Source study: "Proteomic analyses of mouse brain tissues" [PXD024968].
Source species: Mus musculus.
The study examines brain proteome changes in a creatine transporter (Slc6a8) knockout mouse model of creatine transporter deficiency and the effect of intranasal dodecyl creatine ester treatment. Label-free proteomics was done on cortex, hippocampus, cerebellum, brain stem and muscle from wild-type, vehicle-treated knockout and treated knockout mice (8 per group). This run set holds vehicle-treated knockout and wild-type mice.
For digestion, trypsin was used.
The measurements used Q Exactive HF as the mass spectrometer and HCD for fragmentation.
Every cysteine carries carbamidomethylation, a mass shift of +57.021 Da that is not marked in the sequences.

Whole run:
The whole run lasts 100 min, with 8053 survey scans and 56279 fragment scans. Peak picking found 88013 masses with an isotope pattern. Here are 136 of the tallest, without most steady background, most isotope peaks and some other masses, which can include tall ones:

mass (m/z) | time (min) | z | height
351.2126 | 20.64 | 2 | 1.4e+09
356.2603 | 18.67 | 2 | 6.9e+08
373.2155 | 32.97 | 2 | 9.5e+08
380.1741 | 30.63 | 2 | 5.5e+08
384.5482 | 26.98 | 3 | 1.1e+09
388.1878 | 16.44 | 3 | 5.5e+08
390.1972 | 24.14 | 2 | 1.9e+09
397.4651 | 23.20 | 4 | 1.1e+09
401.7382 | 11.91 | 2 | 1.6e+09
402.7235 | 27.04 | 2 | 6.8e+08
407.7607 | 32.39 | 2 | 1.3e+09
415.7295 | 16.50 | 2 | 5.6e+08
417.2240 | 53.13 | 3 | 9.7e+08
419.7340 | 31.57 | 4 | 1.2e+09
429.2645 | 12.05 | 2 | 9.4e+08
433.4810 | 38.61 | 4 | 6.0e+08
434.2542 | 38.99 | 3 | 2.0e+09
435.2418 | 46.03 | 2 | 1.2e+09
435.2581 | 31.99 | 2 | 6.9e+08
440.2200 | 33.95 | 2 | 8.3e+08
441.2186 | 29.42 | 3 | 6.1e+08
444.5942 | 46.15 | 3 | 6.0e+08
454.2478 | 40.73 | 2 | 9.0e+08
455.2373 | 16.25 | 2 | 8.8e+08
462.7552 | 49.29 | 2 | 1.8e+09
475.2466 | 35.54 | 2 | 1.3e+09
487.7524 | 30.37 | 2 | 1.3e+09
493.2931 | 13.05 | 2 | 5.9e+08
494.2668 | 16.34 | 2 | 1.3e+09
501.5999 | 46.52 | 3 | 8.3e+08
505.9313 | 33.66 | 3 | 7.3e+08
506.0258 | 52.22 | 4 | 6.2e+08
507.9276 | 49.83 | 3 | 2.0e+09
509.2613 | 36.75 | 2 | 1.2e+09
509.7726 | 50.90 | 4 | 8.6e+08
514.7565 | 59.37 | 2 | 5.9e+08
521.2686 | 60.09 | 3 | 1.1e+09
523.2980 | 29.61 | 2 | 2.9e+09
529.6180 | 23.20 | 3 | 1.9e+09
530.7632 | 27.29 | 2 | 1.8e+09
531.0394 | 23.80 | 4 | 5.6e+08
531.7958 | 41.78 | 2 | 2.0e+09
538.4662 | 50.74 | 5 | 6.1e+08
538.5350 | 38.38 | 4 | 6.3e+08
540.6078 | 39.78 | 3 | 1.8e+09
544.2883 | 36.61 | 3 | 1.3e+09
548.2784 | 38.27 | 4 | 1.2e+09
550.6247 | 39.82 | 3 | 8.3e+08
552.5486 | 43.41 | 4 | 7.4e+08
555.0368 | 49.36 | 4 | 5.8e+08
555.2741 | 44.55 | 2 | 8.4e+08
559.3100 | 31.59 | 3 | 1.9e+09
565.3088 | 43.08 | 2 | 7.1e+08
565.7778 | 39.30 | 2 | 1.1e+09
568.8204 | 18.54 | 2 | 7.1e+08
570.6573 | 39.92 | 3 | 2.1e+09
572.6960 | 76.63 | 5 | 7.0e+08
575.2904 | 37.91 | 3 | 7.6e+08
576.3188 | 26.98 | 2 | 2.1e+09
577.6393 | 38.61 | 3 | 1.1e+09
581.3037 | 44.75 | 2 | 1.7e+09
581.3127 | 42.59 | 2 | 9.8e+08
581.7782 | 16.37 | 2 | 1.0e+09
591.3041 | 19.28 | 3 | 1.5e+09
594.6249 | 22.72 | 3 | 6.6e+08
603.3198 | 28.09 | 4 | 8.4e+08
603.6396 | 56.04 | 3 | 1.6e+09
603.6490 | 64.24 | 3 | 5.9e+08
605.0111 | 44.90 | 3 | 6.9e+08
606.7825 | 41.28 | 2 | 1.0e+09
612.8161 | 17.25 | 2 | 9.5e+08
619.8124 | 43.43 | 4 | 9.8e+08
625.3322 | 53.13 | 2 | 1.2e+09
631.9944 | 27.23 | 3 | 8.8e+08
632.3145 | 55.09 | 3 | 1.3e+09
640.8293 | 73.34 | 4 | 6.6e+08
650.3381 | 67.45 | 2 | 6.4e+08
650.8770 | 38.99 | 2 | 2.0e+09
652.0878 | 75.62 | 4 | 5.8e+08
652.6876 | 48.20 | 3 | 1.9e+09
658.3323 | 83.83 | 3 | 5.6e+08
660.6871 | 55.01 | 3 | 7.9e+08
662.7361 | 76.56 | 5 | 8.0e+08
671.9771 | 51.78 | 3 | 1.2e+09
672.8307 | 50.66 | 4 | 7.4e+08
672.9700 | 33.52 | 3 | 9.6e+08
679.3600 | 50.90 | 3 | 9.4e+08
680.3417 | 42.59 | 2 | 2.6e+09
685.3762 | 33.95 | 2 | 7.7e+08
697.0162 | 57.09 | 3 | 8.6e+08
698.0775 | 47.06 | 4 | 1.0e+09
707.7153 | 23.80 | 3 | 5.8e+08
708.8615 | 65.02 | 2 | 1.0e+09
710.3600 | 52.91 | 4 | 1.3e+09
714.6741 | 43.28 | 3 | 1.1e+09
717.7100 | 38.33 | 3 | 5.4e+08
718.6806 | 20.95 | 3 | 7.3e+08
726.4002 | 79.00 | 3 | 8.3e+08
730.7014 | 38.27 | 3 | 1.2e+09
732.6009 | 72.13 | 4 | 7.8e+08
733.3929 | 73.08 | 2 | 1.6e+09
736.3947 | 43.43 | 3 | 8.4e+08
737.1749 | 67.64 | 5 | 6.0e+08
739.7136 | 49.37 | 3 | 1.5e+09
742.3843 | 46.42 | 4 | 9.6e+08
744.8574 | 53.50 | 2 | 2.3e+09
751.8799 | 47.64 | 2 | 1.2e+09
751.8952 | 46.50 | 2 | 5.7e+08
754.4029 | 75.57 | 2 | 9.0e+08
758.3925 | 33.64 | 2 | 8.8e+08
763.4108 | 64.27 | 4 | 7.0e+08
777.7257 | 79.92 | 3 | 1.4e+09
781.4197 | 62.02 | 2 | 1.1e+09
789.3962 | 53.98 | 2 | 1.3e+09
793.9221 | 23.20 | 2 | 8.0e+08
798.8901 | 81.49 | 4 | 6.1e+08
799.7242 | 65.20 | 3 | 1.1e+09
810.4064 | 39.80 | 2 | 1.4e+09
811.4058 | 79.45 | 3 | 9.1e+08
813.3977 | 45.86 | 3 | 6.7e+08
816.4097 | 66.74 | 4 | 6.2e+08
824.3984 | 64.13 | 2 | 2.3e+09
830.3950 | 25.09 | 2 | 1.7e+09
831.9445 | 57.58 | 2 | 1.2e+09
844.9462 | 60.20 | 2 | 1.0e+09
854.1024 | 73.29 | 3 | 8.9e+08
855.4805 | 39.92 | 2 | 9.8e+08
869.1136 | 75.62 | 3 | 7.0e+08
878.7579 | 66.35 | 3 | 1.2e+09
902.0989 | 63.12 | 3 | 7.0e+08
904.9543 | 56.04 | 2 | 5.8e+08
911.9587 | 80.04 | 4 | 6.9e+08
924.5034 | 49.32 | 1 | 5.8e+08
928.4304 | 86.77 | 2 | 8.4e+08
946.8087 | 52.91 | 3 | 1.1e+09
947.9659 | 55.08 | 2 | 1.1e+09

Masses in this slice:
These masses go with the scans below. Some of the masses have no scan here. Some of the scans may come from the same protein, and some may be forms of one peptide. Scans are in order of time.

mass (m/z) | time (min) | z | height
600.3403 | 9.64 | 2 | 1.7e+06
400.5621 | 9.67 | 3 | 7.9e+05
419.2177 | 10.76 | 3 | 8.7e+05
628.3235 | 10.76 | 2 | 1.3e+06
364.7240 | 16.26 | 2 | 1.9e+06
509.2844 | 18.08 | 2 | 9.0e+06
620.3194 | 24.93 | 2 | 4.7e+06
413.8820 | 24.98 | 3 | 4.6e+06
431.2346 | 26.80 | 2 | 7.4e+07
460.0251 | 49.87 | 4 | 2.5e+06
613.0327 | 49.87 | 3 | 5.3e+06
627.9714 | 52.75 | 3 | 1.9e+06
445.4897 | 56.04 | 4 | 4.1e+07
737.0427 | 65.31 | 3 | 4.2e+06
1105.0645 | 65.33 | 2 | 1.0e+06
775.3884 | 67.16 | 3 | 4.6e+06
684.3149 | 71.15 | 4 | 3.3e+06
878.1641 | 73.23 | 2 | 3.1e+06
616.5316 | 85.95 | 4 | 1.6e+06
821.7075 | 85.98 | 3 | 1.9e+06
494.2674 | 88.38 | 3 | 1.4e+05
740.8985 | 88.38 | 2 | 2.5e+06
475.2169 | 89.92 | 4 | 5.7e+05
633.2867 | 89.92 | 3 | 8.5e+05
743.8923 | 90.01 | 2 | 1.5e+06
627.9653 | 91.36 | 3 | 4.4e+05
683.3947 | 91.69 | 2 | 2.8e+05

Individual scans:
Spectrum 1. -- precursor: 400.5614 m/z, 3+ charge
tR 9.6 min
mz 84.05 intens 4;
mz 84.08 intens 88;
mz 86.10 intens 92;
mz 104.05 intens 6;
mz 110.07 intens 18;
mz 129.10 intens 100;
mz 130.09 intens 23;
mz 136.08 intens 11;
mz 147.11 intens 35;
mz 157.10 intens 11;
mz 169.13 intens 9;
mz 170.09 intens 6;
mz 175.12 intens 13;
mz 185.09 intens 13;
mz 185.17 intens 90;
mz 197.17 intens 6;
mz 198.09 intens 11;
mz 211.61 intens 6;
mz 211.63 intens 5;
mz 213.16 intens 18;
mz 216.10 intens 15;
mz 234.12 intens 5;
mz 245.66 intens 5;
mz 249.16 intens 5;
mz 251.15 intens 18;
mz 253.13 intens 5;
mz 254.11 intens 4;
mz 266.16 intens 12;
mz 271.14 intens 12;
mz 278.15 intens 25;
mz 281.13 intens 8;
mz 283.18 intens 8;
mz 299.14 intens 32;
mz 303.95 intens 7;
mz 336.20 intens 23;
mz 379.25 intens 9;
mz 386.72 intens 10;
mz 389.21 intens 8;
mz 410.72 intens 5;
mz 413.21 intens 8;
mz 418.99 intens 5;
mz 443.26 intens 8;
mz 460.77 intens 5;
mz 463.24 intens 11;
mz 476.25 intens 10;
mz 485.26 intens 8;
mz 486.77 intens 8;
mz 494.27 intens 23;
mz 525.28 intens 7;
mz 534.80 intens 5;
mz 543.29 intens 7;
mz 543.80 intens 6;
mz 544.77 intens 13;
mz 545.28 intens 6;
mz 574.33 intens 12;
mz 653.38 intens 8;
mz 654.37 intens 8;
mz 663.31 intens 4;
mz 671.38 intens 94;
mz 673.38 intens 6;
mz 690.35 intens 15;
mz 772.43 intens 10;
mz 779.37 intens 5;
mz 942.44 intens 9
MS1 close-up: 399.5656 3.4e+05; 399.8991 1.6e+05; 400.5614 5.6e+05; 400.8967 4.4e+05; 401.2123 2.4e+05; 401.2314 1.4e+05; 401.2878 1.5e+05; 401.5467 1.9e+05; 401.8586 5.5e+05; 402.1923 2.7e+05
ID: LVGGTTPGKGGQK (0.99)
Annotated peaks: 84.05: Q-NH3 immonium; 84.08: K-NH3 immonium; 86.10: L/I immonium; 129.10: y1-H2O; 130.09: y1-NH3; 147.11: y1; 157.10: int(VG); 185.17: a2; 198.09: int(GGT-H2O); 213.16: b2; 216.10: int(GGT); 283.18: int(PGK); 336.20: y7++; 386.72: y8++; 389.21: y4; 485.26: y11-H2O++; 525.28: int(PGKGGQ); 543.80: y12++; 574.33: y6; 671.38: y7; 772.43: y8

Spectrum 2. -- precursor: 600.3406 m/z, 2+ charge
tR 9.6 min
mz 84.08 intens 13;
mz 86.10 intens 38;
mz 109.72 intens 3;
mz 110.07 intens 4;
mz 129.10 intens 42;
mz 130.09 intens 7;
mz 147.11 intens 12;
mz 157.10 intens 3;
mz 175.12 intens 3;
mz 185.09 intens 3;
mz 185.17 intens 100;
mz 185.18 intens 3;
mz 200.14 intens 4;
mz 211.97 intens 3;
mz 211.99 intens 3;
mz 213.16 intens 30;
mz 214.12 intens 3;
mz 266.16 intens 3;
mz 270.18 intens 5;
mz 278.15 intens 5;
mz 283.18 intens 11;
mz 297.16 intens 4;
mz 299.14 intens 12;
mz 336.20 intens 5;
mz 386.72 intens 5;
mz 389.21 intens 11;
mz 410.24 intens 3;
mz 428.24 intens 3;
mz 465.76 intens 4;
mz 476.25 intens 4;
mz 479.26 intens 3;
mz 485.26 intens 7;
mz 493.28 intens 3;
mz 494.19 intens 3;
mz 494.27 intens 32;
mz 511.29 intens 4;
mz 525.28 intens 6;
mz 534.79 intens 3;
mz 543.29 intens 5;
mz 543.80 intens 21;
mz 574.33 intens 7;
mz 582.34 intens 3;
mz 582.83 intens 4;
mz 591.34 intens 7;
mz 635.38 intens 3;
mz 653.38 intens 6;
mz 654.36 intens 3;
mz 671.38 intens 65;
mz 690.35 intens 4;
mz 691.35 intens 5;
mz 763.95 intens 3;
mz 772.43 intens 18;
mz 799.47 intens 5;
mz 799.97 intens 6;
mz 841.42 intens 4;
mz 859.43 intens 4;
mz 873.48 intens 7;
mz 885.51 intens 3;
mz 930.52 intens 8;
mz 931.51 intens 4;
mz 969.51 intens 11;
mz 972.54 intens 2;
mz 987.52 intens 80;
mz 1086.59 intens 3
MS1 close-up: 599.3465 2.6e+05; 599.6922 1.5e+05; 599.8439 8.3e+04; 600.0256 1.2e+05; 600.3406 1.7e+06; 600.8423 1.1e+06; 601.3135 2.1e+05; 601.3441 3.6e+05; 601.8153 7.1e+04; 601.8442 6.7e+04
Same neutral mass as scan 1, at another charge and at about the same time. Recurring here: that scan's y1, y4, y6, y7, y7++, y8, y8++ and y12++.
ID: LVGGTTPGKGGQK (0.99)
Annotated peaks: 84.08: K-NH3 immonium; 86.10: L/I immonium; 129.10: y1-H2O; 130.09: y1-NH3; 147.11: y1; 157.10: int(VG); 185.17: a2; 213.16: b2; 214.12: int(VGG); 270.18: b3; 283.18: int(PGK); 336.20: y7++; 386.72: y8++; 389.21: y4; 410.24: b5-H2O; 428.24: y9-H2O++; 465.76: y10++; 485.26: y11-H2O++; 494.27: y11++; 511.29: b6-H2O; 525.28: int(PGKGGQ); 534.79: y12-H2O++; 543.80: y12++; 574.33: y6; 591.34: prec-H2O++; 654.36: y7-NH3; 671.38: y7; 772.43: y8; 873.48: y9; 969.51: y11-H2O; 987.52: y11; 1086.59: y12

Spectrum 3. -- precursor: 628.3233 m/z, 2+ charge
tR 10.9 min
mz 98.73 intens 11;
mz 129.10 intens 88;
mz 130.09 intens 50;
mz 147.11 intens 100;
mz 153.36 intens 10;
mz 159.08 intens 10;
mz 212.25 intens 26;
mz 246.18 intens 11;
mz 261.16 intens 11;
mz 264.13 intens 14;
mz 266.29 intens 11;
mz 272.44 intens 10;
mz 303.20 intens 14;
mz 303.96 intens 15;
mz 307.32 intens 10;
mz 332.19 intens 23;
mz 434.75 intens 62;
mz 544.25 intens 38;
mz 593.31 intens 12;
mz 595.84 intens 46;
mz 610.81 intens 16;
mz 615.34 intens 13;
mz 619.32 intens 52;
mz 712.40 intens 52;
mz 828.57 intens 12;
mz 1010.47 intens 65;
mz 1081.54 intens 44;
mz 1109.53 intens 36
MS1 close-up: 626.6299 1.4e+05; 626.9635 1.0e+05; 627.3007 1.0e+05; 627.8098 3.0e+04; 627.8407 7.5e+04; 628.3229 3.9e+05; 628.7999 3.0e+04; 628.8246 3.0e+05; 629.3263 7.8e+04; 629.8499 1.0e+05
ID: ASNDRPPGTGGVK (0.99)
Annotated peaks: 129.10: y1-H2O; 130.09: y1-NH3; 147.11: y1; 159.08: b2; 246.18: y2; 303.20: y3; 434.75: y9++; 544.25: b5; 619.32: prec-H2O++; 712.40: y8; 1010.47: b11; 1081.54: a12; 1109.53: b12

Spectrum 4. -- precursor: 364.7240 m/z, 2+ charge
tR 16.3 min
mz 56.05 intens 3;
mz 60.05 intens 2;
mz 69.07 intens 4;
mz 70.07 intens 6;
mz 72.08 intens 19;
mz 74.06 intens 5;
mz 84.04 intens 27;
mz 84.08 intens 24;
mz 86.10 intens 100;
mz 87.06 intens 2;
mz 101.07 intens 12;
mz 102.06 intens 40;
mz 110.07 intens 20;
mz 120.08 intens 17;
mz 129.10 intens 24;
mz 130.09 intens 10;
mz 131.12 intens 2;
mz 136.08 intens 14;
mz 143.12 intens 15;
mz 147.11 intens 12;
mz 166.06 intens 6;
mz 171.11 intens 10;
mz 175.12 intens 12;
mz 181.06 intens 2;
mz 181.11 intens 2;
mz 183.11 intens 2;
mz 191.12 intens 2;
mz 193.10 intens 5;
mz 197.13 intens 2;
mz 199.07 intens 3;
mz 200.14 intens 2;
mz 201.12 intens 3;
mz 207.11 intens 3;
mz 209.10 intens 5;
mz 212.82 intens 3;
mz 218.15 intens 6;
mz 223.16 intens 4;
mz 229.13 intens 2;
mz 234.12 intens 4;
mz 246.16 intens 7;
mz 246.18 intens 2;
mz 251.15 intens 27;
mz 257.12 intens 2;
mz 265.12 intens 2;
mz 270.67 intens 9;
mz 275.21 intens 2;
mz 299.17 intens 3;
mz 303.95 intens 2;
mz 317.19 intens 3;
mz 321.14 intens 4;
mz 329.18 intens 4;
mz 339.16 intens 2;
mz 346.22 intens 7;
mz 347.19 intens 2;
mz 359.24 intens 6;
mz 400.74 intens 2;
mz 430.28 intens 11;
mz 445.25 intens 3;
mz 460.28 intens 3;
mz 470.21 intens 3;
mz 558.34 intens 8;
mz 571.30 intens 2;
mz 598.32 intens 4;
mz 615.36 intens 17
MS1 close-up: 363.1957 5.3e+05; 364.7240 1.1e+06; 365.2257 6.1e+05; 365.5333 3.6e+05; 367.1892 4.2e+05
ID: IGQAIAR (0.99)
Annotated peaks: 84.04: Q-NH3 immonium; 86.10: L/I immonium; 101.07: Q immonium; 143.12: a2; 171.11: b2; 175.12: y1; 229.13: y2-NH3; 246.16: y2; 257.12: int(GQA); 299.17: b3; 359.24: y3; 430.28: y4; 558.34: y5; 598.32: y6-NH3; 615.36: y6

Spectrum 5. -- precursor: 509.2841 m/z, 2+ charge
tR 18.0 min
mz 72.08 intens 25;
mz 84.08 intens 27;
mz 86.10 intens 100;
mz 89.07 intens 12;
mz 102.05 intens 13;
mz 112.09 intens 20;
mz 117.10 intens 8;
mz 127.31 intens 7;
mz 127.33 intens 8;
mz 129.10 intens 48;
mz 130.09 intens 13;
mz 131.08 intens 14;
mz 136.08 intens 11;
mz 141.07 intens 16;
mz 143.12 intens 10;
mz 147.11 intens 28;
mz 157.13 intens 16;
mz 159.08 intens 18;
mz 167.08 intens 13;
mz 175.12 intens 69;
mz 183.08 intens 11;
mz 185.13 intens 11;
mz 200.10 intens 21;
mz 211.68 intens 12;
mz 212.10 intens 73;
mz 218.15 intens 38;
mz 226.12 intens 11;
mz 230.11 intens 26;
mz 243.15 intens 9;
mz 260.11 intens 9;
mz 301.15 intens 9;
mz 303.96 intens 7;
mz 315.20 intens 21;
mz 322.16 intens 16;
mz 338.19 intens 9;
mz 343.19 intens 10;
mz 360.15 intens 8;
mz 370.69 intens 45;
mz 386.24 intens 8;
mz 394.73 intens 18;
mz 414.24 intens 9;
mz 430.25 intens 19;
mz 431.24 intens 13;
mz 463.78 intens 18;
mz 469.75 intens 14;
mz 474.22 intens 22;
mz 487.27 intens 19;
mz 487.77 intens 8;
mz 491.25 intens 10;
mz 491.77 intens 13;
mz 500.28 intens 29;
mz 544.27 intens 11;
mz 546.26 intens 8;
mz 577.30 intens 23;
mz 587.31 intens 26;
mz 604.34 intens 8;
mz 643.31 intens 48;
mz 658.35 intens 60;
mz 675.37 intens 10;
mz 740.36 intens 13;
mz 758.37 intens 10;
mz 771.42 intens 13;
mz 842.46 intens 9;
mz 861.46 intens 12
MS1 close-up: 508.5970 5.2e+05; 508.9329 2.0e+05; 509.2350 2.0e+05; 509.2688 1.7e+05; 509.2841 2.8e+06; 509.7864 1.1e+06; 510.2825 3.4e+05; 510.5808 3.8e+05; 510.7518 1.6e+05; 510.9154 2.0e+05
ID: GTAIAICRR (0.99)
Annotated peaks: 86.10: L/I immonium; 112.09: R-NH3 immonium; 131.08: a2; 141.07: b2-H2O; 157.13: int(AI-CO); 159.08: b2; 175.12: y1; 185.13: int(AI); 212.10: b3-H2O; 230.11: b3; 315.20: a4; 338.19: y5++; 343.19: b4; 394.73: y6++; 414.24: b5; 430.25: y7++; 474.22: y3-NH3; 491.25: y3; 500.28: prec-H2O++; 587.31: y4-NH3; 604.34: y4; 658.35: y5-NH3; 675.37: y5; 771.42: y6-NH3; 842.46: y7-NH3

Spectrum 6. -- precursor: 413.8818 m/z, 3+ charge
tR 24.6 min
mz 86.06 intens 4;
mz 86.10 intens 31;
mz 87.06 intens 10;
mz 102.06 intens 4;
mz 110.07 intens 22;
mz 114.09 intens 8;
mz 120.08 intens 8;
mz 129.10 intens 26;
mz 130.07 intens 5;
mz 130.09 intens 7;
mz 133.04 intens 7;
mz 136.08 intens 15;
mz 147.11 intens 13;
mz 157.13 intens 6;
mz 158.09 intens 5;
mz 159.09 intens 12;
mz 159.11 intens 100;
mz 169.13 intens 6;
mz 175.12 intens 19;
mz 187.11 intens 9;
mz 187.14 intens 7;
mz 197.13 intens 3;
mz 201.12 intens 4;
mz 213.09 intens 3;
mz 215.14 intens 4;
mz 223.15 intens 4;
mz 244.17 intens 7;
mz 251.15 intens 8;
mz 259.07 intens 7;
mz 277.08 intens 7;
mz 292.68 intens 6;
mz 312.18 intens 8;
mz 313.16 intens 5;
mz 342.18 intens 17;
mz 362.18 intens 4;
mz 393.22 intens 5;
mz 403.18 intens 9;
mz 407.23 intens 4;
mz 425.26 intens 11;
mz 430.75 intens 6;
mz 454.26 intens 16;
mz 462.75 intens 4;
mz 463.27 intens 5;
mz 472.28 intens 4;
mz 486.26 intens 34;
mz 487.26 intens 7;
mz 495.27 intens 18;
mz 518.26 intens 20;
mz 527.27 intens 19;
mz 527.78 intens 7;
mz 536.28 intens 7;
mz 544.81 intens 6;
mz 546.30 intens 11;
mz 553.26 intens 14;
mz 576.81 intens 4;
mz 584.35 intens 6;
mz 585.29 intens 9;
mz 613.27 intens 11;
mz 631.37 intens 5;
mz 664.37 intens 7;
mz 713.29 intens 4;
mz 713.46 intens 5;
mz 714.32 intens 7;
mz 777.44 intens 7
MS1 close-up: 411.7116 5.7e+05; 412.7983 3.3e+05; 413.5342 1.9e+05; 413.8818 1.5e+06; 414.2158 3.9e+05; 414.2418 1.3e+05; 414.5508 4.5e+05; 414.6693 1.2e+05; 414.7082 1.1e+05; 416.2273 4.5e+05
ID: SVEM(ox)LKEM(ox)IK (0.99)
Annotated peaks: 86.10: L/I immonium; 102.06: E immonium; 129.10: y1-H2O; 130.09: y1-NH3; 147.11: y1; 159.11: a2; 187.11: b2; 407.23: y3; 430.75: y7-CH4SO++; 462.75: y7++; 472.28: y4-CH4SO; 495.27: y8-CH4SO++; 518.26: y4-H2O; 527.27: y8++; 536.28: y4; 544.81: y9-CH4SO++; 576.81: y9++; 664.37: y5; 713.46: y6-CH4SO; 777.44: y6

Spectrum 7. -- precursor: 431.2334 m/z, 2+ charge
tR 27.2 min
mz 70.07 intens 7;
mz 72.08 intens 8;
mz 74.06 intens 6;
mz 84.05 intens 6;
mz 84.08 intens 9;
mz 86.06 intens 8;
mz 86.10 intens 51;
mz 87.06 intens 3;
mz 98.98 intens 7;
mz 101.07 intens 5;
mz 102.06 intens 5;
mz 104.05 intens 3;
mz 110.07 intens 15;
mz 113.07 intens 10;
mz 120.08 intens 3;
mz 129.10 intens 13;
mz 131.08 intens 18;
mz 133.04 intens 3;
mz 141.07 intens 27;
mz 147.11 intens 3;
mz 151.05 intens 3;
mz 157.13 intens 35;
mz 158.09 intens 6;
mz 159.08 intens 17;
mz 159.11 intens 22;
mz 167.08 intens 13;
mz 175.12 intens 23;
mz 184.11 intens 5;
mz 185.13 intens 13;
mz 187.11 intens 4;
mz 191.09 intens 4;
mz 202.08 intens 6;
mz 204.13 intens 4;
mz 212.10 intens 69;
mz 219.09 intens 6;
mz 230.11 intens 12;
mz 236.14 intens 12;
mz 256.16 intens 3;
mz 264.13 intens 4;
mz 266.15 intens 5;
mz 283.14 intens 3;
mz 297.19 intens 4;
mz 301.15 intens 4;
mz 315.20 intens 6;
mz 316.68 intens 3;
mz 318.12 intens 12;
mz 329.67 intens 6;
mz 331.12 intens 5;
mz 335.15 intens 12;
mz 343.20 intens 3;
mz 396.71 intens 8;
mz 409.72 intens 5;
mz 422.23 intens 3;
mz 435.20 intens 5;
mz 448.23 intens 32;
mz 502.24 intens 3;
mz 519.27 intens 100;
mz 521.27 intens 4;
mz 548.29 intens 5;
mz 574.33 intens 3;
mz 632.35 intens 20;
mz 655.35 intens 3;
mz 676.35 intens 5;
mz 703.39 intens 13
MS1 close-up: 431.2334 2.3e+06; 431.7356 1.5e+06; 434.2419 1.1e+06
Compared with scan 5, this peptide measures about 156.10 Da lighter. Recurring here: scan 5's b2, b3, b4 and y1. Moved by the same mass, divided by the ion's charge: that scan's y3 to 335.15 (y2 here), y4 to 448.23 (y3 here), y5 to 519.27 (y4 here), y6++ to 316.68 (y5++ here).
ID: GTAIAICR (0.99)
Annotated peaks: 74.06: T immonium; 86.10: L/I immonium; 131.08: a2; 133.04: C(cam) immonium; 141.07: b2-H2O; 157.13: int(AI-CO); 158.09: y1-NH3; 159.08: b2; 175.12: y1; 185.13: int(AI); 212.10: b3-H2O; 230.11: b3; 256.16: int(AIA); 315.20: a4; 316.68: y5++; 318.12: y2-NH3; 335.15: y2; 343.20: b4; 422.23: prec-H2O++; 448.23: y3; 502.24: y4-NH3; 519.27: y4; 632.35: y5; 703.39: y6

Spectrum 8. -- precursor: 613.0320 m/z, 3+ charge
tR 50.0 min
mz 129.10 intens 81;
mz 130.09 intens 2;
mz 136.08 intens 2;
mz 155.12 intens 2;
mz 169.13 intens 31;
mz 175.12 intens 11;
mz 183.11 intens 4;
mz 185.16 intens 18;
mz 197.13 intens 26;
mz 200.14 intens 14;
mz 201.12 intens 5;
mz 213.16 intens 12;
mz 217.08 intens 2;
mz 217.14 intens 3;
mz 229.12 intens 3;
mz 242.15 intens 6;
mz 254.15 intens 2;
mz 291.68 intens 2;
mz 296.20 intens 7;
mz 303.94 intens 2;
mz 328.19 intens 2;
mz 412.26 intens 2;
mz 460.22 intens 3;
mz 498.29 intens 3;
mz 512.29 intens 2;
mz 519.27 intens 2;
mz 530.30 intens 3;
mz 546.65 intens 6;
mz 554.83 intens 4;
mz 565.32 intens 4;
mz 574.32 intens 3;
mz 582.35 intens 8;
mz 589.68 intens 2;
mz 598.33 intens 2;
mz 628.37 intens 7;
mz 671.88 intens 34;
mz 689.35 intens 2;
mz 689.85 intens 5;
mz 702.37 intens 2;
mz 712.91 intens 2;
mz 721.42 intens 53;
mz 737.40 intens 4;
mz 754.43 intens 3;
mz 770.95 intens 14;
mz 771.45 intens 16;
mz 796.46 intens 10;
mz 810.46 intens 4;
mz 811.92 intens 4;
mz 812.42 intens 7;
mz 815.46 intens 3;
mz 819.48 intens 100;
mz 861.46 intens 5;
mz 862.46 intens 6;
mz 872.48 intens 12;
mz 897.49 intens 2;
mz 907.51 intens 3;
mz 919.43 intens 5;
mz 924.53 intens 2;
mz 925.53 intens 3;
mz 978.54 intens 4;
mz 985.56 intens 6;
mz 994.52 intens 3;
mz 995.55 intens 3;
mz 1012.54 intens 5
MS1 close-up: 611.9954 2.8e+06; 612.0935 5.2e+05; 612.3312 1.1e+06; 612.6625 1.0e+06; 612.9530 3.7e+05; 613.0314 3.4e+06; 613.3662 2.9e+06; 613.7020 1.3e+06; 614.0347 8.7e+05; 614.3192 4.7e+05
ID: AKPVVSFIAGITAPPGRR (0.99)
Annotated peaks: 169.13: int(PV-CO); 175.12: y1; 183.11: b2-NH3; 197.13: int(PV); 200.14: b2; 291.68: y5++; 296.20: int(PVV); 498.29: y10++; 546.65: y16+++; 554.83: y11++; 565.32: y5-NH3; 582.35: y5; 628.37: b13++; 671.88: y13++; 712.91: y14-NH3++; 721.42: y14++; 737.40: y7-NH3; 754.43: y7; 770.95: y15++; 771.45: y15++ 13C; 810.46: y16-H2O++; 819.48: y16++; 907.51: y9-NH3; 924.53: y9; 978.54: y10-NH3
Further peaks fit a co-eluting peptide: GAILGIQGEIQK, 2+, precursor 613.86. Ions: 242.15: b3; 412.26: b5; 574.32: y5; 815.46: y7; 872.48: y8

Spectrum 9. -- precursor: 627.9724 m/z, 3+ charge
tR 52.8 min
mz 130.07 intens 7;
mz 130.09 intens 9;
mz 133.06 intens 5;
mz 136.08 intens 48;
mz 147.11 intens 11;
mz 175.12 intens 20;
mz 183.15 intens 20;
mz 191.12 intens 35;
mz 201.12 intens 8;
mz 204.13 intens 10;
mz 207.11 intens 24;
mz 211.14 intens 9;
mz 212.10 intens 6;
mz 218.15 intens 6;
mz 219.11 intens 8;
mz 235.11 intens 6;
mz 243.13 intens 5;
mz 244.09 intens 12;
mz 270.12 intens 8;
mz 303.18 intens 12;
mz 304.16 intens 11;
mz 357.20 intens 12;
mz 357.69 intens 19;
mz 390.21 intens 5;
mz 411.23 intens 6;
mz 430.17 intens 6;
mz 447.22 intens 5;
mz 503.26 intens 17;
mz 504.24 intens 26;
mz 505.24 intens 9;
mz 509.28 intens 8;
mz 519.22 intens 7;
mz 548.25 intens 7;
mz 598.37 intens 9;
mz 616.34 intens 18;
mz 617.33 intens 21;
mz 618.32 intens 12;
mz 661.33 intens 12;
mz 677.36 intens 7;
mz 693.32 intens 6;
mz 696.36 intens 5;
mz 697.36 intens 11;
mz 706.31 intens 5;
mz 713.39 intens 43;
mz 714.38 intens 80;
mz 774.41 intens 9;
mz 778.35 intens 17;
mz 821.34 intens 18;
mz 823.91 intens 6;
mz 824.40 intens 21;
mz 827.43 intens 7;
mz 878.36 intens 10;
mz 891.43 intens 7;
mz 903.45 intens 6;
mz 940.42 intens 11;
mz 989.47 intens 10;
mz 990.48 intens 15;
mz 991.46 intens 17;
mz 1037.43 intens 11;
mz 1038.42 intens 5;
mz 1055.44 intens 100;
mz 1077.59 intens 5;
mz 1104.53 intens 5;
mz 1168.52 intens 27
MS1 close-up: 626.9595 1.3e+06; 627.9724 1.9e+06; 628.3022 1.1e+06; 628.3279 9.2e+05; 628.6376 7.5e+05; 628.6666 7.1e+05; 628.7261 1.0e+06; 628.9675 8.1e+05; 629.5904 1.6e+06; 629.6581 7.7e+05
ID: AYTGREFDDLPLAEQ(deam)R (0.70) / AYTGREFDDLPLAEQR at M+1 (0.20)
The 1 Da shift has two readings: isotope or deamidation.
Annotated peaks for the first candidate: 136.08: Y immonium; 175.12: y1; 183.15: int(LP-CO); 207.11: a2; 211.14: int(LP); 235.11: b2; 304.16: y2; 357.69: y6++; 504.24: y4; 519.22: b9-H2O++; 548.25: int(REFD); 617.33: y5; 696.36: y6-H2O; 697.36: y6-NH3; 714.38: y6; 824.40: y14++; 940.42: b8; 1037.43: b9-H2O; 1038.42: b9-NH3; 1055.44: b9; 1168.52: b10

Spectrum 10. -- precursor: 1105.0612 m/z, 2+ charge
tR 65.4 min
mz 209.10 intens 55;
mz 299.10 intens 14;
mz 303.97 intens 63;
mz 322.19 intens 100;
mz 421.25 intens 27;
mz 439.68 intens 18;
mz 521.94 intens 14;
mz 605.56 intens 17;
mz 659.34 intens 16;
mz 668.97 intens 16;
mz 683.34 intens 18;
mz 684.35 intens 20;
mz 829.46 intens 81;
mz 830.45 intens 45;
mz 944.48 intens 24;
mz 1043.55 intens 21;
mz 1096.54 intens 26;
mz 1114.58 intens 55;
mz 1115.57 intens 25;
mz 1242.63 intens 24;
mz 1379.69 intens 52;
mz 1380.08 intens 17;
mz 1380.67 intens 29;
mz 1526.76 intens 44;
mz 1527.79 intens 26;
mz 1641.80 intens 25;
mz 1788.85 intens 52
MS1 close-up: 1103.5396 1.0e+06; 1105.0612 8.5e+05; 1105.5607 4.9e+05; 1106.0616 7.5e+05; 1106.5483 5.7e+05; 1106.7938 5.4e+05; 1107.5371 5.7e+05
ID: AHLVFDFHQAVDGLQEVQR (0.99)
Annotated peaks: 209.10: b2; 322.19: b3; 421.25: b4; 659.34: y5; 683.34: b6; 829.46: y7; 944.48: y8; 1043.55: y9; 1096.54: prec-NH3++; 1114.58: y10; 1242.63: y11; 1379.69: y12; 1380.67: b12; 1526.76: y13; 1641.80: y14; 1788.85: y15

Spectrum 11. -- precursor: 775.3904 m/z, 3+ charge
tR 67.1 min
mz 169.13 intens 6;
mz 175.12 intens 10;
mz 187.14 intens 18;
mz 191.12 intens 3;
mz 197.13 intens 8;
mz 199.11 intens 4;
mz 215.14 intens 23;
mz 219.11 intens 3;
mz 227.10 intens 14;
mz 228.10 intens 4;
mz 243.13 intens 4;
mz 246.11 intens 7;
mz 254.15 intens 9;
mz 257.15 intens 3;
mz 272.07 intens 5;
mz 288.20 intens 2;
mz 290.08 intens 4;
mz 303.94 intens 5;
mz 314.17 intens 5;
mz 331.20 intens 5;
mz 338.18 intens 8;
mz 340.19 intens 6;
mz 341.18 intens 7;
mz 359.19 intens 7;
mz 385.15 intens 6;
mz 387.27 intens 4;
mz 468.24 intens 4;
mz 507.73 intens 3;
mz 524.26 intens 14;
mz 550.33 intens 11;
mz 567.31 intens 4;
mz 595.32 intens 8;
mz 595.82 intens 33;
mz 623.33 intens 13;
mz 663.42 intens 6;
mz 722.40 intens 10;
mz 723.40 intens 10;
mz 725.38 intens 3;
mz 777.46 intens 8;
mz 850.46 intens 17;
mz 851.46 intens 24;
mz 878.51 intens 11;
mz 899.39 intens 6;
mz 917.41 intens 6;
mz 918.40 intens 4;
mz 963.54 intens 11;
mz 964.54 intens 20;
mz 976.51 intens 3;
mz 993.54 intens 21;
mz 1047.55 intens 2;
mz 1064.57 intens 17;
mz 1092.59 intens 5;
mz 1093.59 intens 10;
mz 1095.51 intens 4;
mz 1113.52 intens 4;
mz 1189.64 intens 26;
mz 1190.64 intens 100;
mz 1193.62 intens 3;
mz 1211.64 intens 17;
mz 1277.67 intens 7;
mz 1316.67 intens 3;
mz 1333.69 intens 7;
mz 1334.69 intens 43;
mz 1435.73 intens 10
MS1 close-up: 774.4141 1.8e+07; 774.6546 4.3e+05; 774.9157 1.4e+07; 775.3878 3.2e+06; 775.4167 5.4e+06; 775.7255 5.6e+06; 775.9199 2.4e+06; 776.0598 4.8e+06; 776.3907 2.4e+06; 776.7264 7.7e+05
ID: ECLEKQEPVFADTNLYVLR (0.99)
Annotated peaks: 175.12: y1; 272.07: b2-H2O; 288.20: y2; 290.08: b2; 385.15: b3-H2O; 387.27: y3; 507.73: b8++; 550.33: y4; 663.42: y5; 777.46: y6; 878.51: y7; 899.39: b7-H2O; 917.41: b7; 976.51: y8-NH3; 993.54: y8; 1047.55: y9-NH3; 1064.57: y9; 1095.51: b9-H2O; 1113.52: b9; 1193.62: y10-H2O; 1211.64: y10
Further peaks fit a co-eluting peptide: ITGSPEIQVVWYR, 2+, precursor 774.41. Ions: 215.14: b2; 338.18: y2; 359.19: b4; 524.26: y3; 623.33: y4; 722.40: y5; 850.46: y6; 963.54: y7; 1189.64: y9; 1333.69: y11

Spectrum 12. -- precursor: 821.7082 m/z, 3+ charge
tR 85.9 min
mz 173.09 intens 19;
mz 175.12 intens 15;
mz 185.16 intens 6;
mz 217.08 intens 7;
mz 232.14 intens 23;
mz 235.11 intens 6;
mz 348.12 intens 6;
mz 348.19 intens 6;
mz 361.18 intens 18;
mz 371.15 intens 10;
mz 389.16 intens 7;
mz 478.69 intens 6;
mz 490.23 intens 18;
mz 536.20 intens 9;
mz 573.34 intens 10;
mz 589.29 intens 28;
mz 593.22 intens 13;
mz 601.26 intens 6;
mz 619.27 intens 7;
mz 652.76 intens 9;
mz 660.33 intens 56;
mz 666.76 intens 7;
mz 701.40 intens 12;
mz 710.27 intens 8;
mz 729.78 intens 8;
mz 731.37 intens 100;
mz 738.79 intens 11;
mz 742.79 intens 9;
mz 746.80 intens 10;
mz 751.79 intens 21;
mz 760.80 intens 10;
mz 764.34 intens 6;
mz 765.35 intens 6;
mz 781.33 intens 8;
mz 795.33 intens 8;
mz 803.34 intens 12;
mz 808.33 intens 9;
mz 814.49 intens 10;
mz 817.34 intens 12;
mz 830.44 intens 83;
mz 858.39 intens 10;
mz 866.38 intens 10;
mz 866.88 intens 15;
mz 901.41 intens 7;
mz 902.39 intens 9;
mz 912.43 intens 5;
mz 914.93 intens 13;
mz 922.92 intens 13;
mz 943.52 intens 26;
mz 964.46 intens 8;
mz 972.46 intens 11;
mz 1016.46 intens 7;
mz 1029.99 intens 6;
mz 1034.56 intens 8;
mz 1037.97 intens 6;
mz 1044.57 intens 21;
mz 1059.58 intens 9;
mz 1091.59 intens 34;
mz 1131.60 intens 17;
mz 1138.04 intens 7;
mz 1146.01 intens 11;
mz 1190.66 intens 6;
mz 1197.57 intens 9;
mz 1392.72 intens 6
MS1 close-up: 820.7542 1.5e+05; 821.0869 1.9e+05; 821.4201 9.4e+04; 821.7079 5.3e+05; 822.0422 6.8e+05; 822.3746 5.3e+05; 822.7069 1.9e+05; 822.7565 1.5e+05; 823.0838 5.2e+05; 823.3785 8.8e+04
ID: TASEMVLADDNFSTIVAAVEEGR plus a potassium ion in place of a proton (+37.956 Da), site not determined (0.90)
Annotated peaks: 173.09: b2; 175.12: y1; 217.08: int(SE); 232.14: y2; 235.11: int(FS); 348.12: int(SEM); 361.18: y3; 371.15: b4-H2O; 389.16: b4; 490.23: y4; 589.29: y5; 601.26: b6-H2O; 619.27: b6; 660.33: y6; 731.37: y7; 764.34: y21+++; 830.44: y8; 866.38: y16++; 866.88: y16++ 13C; 922.92: y17++; 943.52: y9; 972.46: y18++; 1037.97: y19++; 1044.57: y10; 1131.60: y11; 1146.01: y21++; 1392.72: y13

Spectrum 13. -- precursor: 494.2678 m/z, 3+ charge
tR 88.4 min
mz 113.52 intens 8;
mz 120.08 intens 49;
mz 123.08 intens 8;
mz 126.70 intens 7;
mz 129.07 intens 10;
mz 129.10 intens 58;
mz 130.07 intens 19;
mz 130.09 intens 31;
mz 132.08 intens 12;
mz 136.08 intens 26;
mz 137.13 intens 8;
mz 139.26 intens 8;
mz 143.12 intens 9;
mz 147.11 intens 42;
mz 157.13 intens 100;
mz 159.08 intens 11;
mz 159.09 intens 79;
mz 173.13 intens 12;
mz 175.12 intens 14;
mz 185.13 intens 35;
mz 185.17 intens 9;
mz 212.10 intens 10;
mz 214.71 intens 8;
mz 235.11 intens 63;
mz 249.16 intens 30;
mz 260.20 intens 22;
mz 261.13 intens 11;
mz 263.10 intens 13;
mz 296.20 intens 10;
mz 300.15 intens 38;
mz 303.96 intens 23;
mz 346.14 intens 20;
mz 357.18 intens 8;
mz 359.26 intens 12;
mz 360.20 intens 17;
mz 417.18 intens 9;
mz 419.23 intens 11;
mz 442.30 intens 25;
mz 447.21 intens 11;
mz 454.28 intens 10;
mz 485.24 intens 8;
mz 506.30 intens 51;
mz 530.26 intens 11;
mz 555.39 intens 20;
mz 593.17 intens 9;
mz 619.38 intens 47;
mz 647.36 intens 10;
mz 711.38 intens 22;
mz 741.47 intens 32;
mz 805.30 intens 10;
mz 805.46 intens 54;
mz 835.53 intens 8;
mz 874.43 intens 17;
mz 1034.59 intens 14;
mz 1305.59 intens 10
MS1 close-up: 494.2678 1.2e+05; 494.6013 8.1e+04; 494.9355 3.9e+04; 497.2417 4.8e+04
ID: ALDFTQWLM(ox)VLK (0.99)
Annotated peaks: 120.08: F immonium; 129.10: y1-H2O; 130.09: y1-NH3; 147.11: y1; 157.13: a2; 159.09: W immonium; 185.13: b2; 235.11: int(DF-CO); 260.20: y2; 261.13: int(LM(ox)); 263.10: int(DF); 300.15: b3; 359.26: y3; 360.20: int(LM(ox)V); 442.30: y4-CH4SO; 506.30: y4; 530.26: b5-H2O; 555.39: y5-CH4SO; 619.38: y5; 741.47: y6-CH4SO; 805.46: y6

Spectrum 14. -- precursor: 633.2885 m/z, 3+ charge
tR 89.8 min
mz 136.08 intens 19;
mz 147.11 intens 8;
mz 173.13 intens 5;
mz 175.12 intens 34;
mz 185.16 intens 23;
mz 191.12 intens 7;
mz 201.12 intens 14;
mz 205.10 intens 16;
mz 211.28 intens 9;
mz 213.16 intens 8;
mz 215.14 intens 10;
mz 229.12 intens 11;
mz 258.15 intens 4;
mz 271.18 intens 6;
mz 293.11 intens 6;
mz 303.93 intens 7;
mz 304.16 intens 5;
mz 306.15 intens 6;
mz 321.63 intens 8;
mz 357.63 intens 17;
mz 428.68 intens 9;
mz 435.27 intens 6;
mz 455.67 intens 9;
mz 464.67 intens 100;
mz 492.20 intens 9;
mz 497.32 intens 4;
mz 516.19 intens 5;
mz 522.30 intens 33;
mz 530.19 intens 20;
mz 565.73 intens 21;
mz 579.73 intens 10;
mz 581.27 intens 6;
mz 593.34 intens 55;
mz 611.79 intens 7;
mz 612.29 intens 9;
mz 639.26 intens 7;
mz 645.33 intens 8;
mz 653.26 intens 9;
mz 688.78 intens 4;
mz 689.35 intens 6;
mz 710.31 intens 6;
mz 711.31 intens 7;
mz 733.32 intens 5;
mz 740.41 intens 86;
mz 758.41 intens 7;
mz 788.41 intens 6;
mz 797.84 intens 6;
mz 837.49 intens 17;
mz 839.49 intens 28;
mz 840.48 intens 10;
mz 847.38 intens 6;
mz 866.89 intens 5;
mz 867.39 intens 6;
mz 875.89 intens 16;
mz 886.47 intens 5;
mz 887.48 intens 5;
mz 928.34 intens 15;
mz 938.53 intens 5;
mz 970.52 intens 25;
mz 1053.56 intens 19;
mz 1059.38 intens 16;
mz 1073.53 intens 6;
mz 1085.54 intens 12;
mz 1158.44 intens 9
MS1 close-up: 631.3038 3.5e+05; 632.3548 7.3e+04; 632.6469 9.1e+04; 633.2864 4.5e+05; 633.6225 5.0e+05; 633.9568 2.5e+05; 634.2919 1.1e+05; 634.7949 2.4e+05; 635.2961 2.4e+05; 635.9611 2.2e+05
ID: FGVEQDVDMVFASFIR and a potassium ion in place of a proton (+37.956 Da), position not fixed by the fragments (0.90)
Annotated peaks: 175.12: y1; 201.12: int(VE-CO); 205.10: b2; 229.12: int(VE); 271.18: y2-NH3; 304.16: b3; 306.15: int(FAS); 435.27: y3; 522.30: y4; 593.34: y5; 733.32: y12++; 740.41: y6; 797.84: y13++; 839.49: y7; 847.38: y14++; 866.89: y15-H2O++; 867.39: y15-NH3++; 875.89: y15++; 928.34: b8; 970.52: y8; 1059.38: b9; 1085.54: y9; 1158.44: b10

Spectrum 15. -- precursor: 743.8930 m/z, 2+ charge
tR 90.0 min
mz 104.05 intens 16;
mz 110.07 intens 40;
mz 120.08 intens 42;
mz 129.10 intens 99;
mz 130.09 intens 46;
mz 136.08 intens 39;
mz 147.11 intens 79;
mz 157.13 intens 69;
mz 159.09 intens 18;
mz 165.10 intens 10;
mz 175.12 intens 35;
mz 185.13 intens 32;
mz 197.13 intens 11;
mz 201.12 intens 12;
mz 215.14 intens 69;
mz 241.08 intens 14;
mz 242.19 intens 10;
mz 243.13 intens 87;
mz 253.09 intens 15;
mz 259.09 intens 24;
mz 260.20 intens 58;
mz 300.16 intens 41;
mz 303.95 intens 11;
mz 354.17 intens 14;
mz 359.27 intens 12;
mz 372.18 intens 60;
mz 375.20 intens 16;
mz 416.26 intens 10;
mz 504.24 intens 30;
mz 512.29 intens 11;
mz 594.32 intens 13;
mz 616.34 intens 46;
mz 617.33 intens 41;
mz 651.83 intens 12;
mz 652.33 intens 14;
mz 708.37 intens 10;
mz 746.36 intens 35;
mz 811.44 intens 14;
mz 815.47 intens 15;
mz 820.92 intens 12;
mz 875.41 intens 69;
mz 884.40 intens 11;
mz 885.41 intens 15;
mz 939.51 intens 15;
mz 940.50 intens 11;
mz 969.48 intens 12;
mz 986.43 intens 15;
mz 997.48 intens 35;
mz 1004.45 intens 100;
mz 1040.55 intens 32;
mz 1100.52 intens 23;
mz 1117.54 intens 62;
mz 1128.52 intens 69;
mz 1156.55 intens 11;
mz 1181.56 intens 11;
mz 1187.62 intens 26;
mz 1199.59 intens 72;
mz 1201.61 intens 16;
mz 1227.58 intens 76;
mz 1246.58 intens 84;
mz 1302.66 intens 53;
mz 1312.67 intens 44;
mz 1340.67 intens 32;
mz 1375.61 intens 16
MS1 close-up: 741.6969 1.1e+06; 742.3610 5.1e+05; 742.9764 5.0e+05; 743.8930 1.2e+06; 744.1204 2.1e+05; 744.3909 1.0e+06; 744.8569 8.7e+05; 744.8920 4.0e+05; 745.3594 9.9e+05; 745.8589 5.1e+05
ID: none found

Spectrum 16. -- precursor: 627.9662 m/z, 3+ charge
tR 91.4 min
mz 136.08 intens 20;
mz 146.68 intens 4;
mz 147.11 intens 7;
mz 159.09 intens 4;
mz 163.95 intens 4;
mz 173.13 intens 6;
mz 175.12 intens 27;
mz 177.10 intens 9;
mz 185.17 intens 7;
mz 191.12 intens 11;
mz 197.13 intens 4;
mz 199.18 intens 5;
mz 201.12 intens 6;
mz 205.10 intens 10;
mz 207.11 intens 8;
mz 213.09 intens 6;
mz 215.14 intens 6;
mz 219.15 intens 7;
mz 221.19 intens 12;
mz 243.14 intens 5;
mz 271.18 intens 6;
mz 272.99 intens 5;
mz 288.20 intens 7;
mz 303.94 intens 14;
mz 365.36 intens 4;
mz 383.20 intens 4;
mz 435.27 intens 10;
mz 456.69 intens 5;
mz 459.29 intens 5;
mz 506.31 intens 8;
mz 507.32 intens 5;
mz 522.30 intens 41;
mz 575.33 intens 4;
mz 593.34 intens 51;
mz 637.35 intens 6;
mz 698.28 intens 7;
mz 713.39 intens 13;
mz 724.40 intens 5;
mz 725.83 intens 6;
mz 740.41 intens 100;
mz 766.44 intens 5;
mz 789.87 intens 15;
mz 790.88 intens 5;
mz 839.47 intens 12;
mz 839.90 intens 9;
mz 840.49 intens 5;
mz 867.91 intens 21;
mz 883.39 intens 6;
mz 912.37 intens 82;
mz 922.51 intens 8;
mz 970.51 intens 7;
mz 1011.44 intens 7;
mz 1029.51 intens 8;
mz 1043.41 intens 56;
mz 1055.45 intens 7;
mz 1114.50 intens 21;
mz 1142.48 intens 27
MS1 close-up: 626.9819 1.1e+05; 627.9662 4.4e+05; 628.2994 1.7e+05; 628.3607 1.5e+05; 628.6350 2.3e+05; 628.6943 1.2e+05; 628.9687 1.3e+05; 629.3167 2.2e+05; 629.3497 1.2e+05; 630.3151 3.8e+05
Compared with scan 14, this peptide measures about 15.97 Da lighter. Recurring here: scan 14's b2, y1, y3, y4, y5, y6, y7 and y8. Shifted by that mass, divided by the ion's charge: that scan's b8 to 912.37, b9 to 1043.41, b10 to 1142.48, y13++ to 789.87, y15++ to 867.91.
ID: FGVEQDVDMVFASFIR with a sodium ion in place of a proton (+21.982 Da); the site is not settled (0.90)
Annotated peaks: 175.12: y1; 177.10: a2; 205.10: b2; 271.18: y2-NH3; 288.20: y2; 435.27: y3; 522.30: y4; 575.33: y5-H2O; 593.34: y5; 698.28: b6; 740.41: y6; 789.87: y13++; 839.47: y7; 867.91: y15++; 912.37: b8; 970.51: y8; 1043.41: b9; 1142.48: b10

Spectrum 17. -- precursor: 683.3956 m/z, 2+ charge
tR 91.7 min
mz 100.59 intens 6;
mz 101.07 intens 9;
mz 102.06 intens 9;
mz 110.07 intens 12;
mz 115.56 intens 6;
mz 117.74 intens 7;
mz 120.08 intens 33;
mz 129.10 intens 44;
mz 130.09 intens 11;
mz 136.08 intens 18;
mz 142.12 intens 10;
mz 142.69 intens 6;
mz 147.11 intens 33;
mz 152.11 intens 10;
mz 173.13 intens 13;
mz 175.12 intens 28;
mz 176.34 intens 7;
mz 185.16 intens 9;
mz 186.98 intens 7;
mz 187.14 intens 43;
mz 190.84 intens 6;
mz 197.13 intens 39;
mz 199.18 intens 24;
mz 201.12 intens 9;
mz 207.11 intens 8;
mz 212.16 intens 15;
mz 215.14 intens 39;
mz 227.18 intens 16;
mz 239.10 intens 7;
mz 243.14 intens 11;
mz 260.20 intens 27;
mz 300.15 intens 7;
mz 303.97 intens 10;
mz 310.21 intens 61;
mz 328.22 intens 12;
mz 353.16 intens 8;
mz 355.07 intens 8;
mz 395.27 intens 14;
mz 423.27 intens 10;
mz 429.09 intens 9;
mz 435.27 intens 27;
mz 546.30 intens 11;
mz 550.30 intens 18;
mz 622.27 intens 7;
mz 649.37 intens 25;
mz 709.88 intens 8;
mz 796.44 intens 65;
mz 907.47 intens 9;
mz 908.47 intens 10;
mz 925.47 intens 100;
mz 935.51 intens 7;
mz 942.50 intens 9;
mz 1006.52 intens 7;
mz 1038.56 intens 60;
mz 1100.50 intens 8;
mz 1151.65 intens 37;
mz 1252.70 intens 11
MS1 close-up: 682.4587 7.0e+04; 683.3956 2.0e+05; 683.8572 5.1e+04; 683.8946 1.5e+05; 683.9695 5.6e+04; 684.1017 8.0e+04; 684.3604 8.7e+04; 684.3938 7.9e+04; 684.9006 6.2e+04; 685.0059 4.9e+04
ID: LTLLEFVDFLR (0.99)
Annotated peaks: 102.06: E immonium; 120.08: F immonium; 175.12: y1; 187.14: a2; 197.13: b2-H2O; 199.18: int(LL-CO); 215.14: b2; 227.18: int(LL); 243.14: int(LE); 310.21: b3-H2O; 328.22: b3; 435.27: y3; 550.30: y4; 649.37: y5; 796.44: y6; 907.47: y7-H2O; 908.47: y7-H2O 13C; 925.47: y7; 1038.56: y8; 1151.65: y9; 1252.70: y10

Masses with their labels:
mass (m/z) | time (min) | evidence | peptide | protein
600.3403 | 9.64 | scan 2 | LVGGTTPGKGGQK | Suclg1
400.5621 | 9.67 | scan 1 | LVGGTTPGKGGQK | Suclg1
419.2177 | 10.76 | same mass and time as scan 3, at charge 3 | ASNDRPPGTGGVK | Adss1
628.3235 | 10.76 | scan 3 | ASNDRPPGTGGVK | Adss1
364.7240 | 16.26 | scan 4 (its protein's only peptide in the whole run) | IGQAIAR | Grhpr (rests on one peptide)
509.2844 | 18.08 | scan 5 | GTAIAICRR | Atp2a1
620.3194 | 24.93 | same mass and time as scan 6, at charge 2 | SVEM(ox)LKEM(ox)IK | Pkm
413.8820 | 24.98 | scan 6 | SVEM(ox)LKEM(ox)IK | Pkm
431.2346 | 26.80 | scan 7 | GTAIAICR | Atp2a1
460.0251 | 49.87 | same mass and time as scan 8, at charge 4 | AKPVVSFIAGITAPPGRR | Suclg1
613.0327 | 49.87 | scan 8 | AKPVVSFIAGITAPPGRR | Suclg1
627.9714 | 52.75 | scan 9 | AYTGREFDDLPLAEQ(deam)R (uncertain) | Atp2a1
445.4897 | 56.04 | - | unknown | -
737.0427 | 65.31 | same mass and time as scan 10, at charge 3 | AHLVFDFHQAVDGLQEVQR | Adss1
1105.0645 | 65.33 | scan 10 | AHLVFDFHQAVDGLQEVQR | Adss1
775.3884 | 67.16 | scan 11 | ECLEKQEPVFADTNLYVLR | Smyd1
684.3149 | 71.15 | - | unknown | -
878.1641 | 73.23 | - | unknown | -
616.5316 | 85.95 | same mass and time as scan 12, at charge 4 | TASEMVLADDNFSTIVAAVEEGR and a potassium ion in place of a proton (+37.956 Da), position not fixed by the fragments | Atp2a1 (or a close relative)
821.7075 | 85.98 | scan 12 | TASEMVLADDNFSTIVAAVEEGR, carrying a potassium ion in place of a proton (+37.956 Da) at an undetermined site | Atp2a1 (or a close relative)
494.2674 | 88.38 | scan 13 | ALDFTQWLM(ox)VLK | Atp2a1
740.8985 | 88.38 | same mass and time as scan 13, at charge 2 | ALDFTQWLM(ox)VLK | Atp2a1
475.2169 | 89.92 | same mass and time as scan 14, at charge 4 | FGVEQDVDMVFASFIR and a potassium ion in place of a proton (+37.956 Da), position not fixed by the fragments | Pkm
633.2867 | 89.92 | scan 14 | FGVEQDVDMVFASFIR with a potassium ion in place of a proton (+37.956 Da) (unlocalised) | Pkm
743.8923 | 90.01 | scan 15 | unknown | -
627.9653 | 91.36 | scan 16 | FGVEQDVDMVFASFIR + a sodium ion in place of a proton (+21.982 Da) (site open) | Pkm
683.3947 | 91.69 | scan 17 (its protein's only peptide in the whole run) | LTLLEFVDFLR | Plcd4 (rests on one peptide)

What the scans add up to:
- Scans 1, 2 and 8: 2 peptides of Succinate--CoA ligase [ADP/GDP-forming] subunit alpha, mitochondrial (Suclg1, Q9WUM5). These scans cover residues 82-94 and 279-296 of its 346 residues.
- Scans 3 and 10: 2 peptides of Adenylosuccinate synthetase isozyme 1 (Adss1, P28650). These scans cover residues 6-18 and 134-152 of its 457 residues.
- Scans 5, 7, 9, 12 and 13: 5 peptides of Sarcoplasmic/endoplasmic reticulum calcium ATPase 1 (Atp2a1, Q8R429). These scans cover residues 630-638, 652-667, 729-751 and 961-972 of its 994 residues. 1 of the peptides could also come from a close relative.
- Scans 6, 14 and 16: 2 peptides of Pyruvate kinase PKM (Pkm, P52480). These scans cover residues 57-66 and 231-246 of its 531 residues.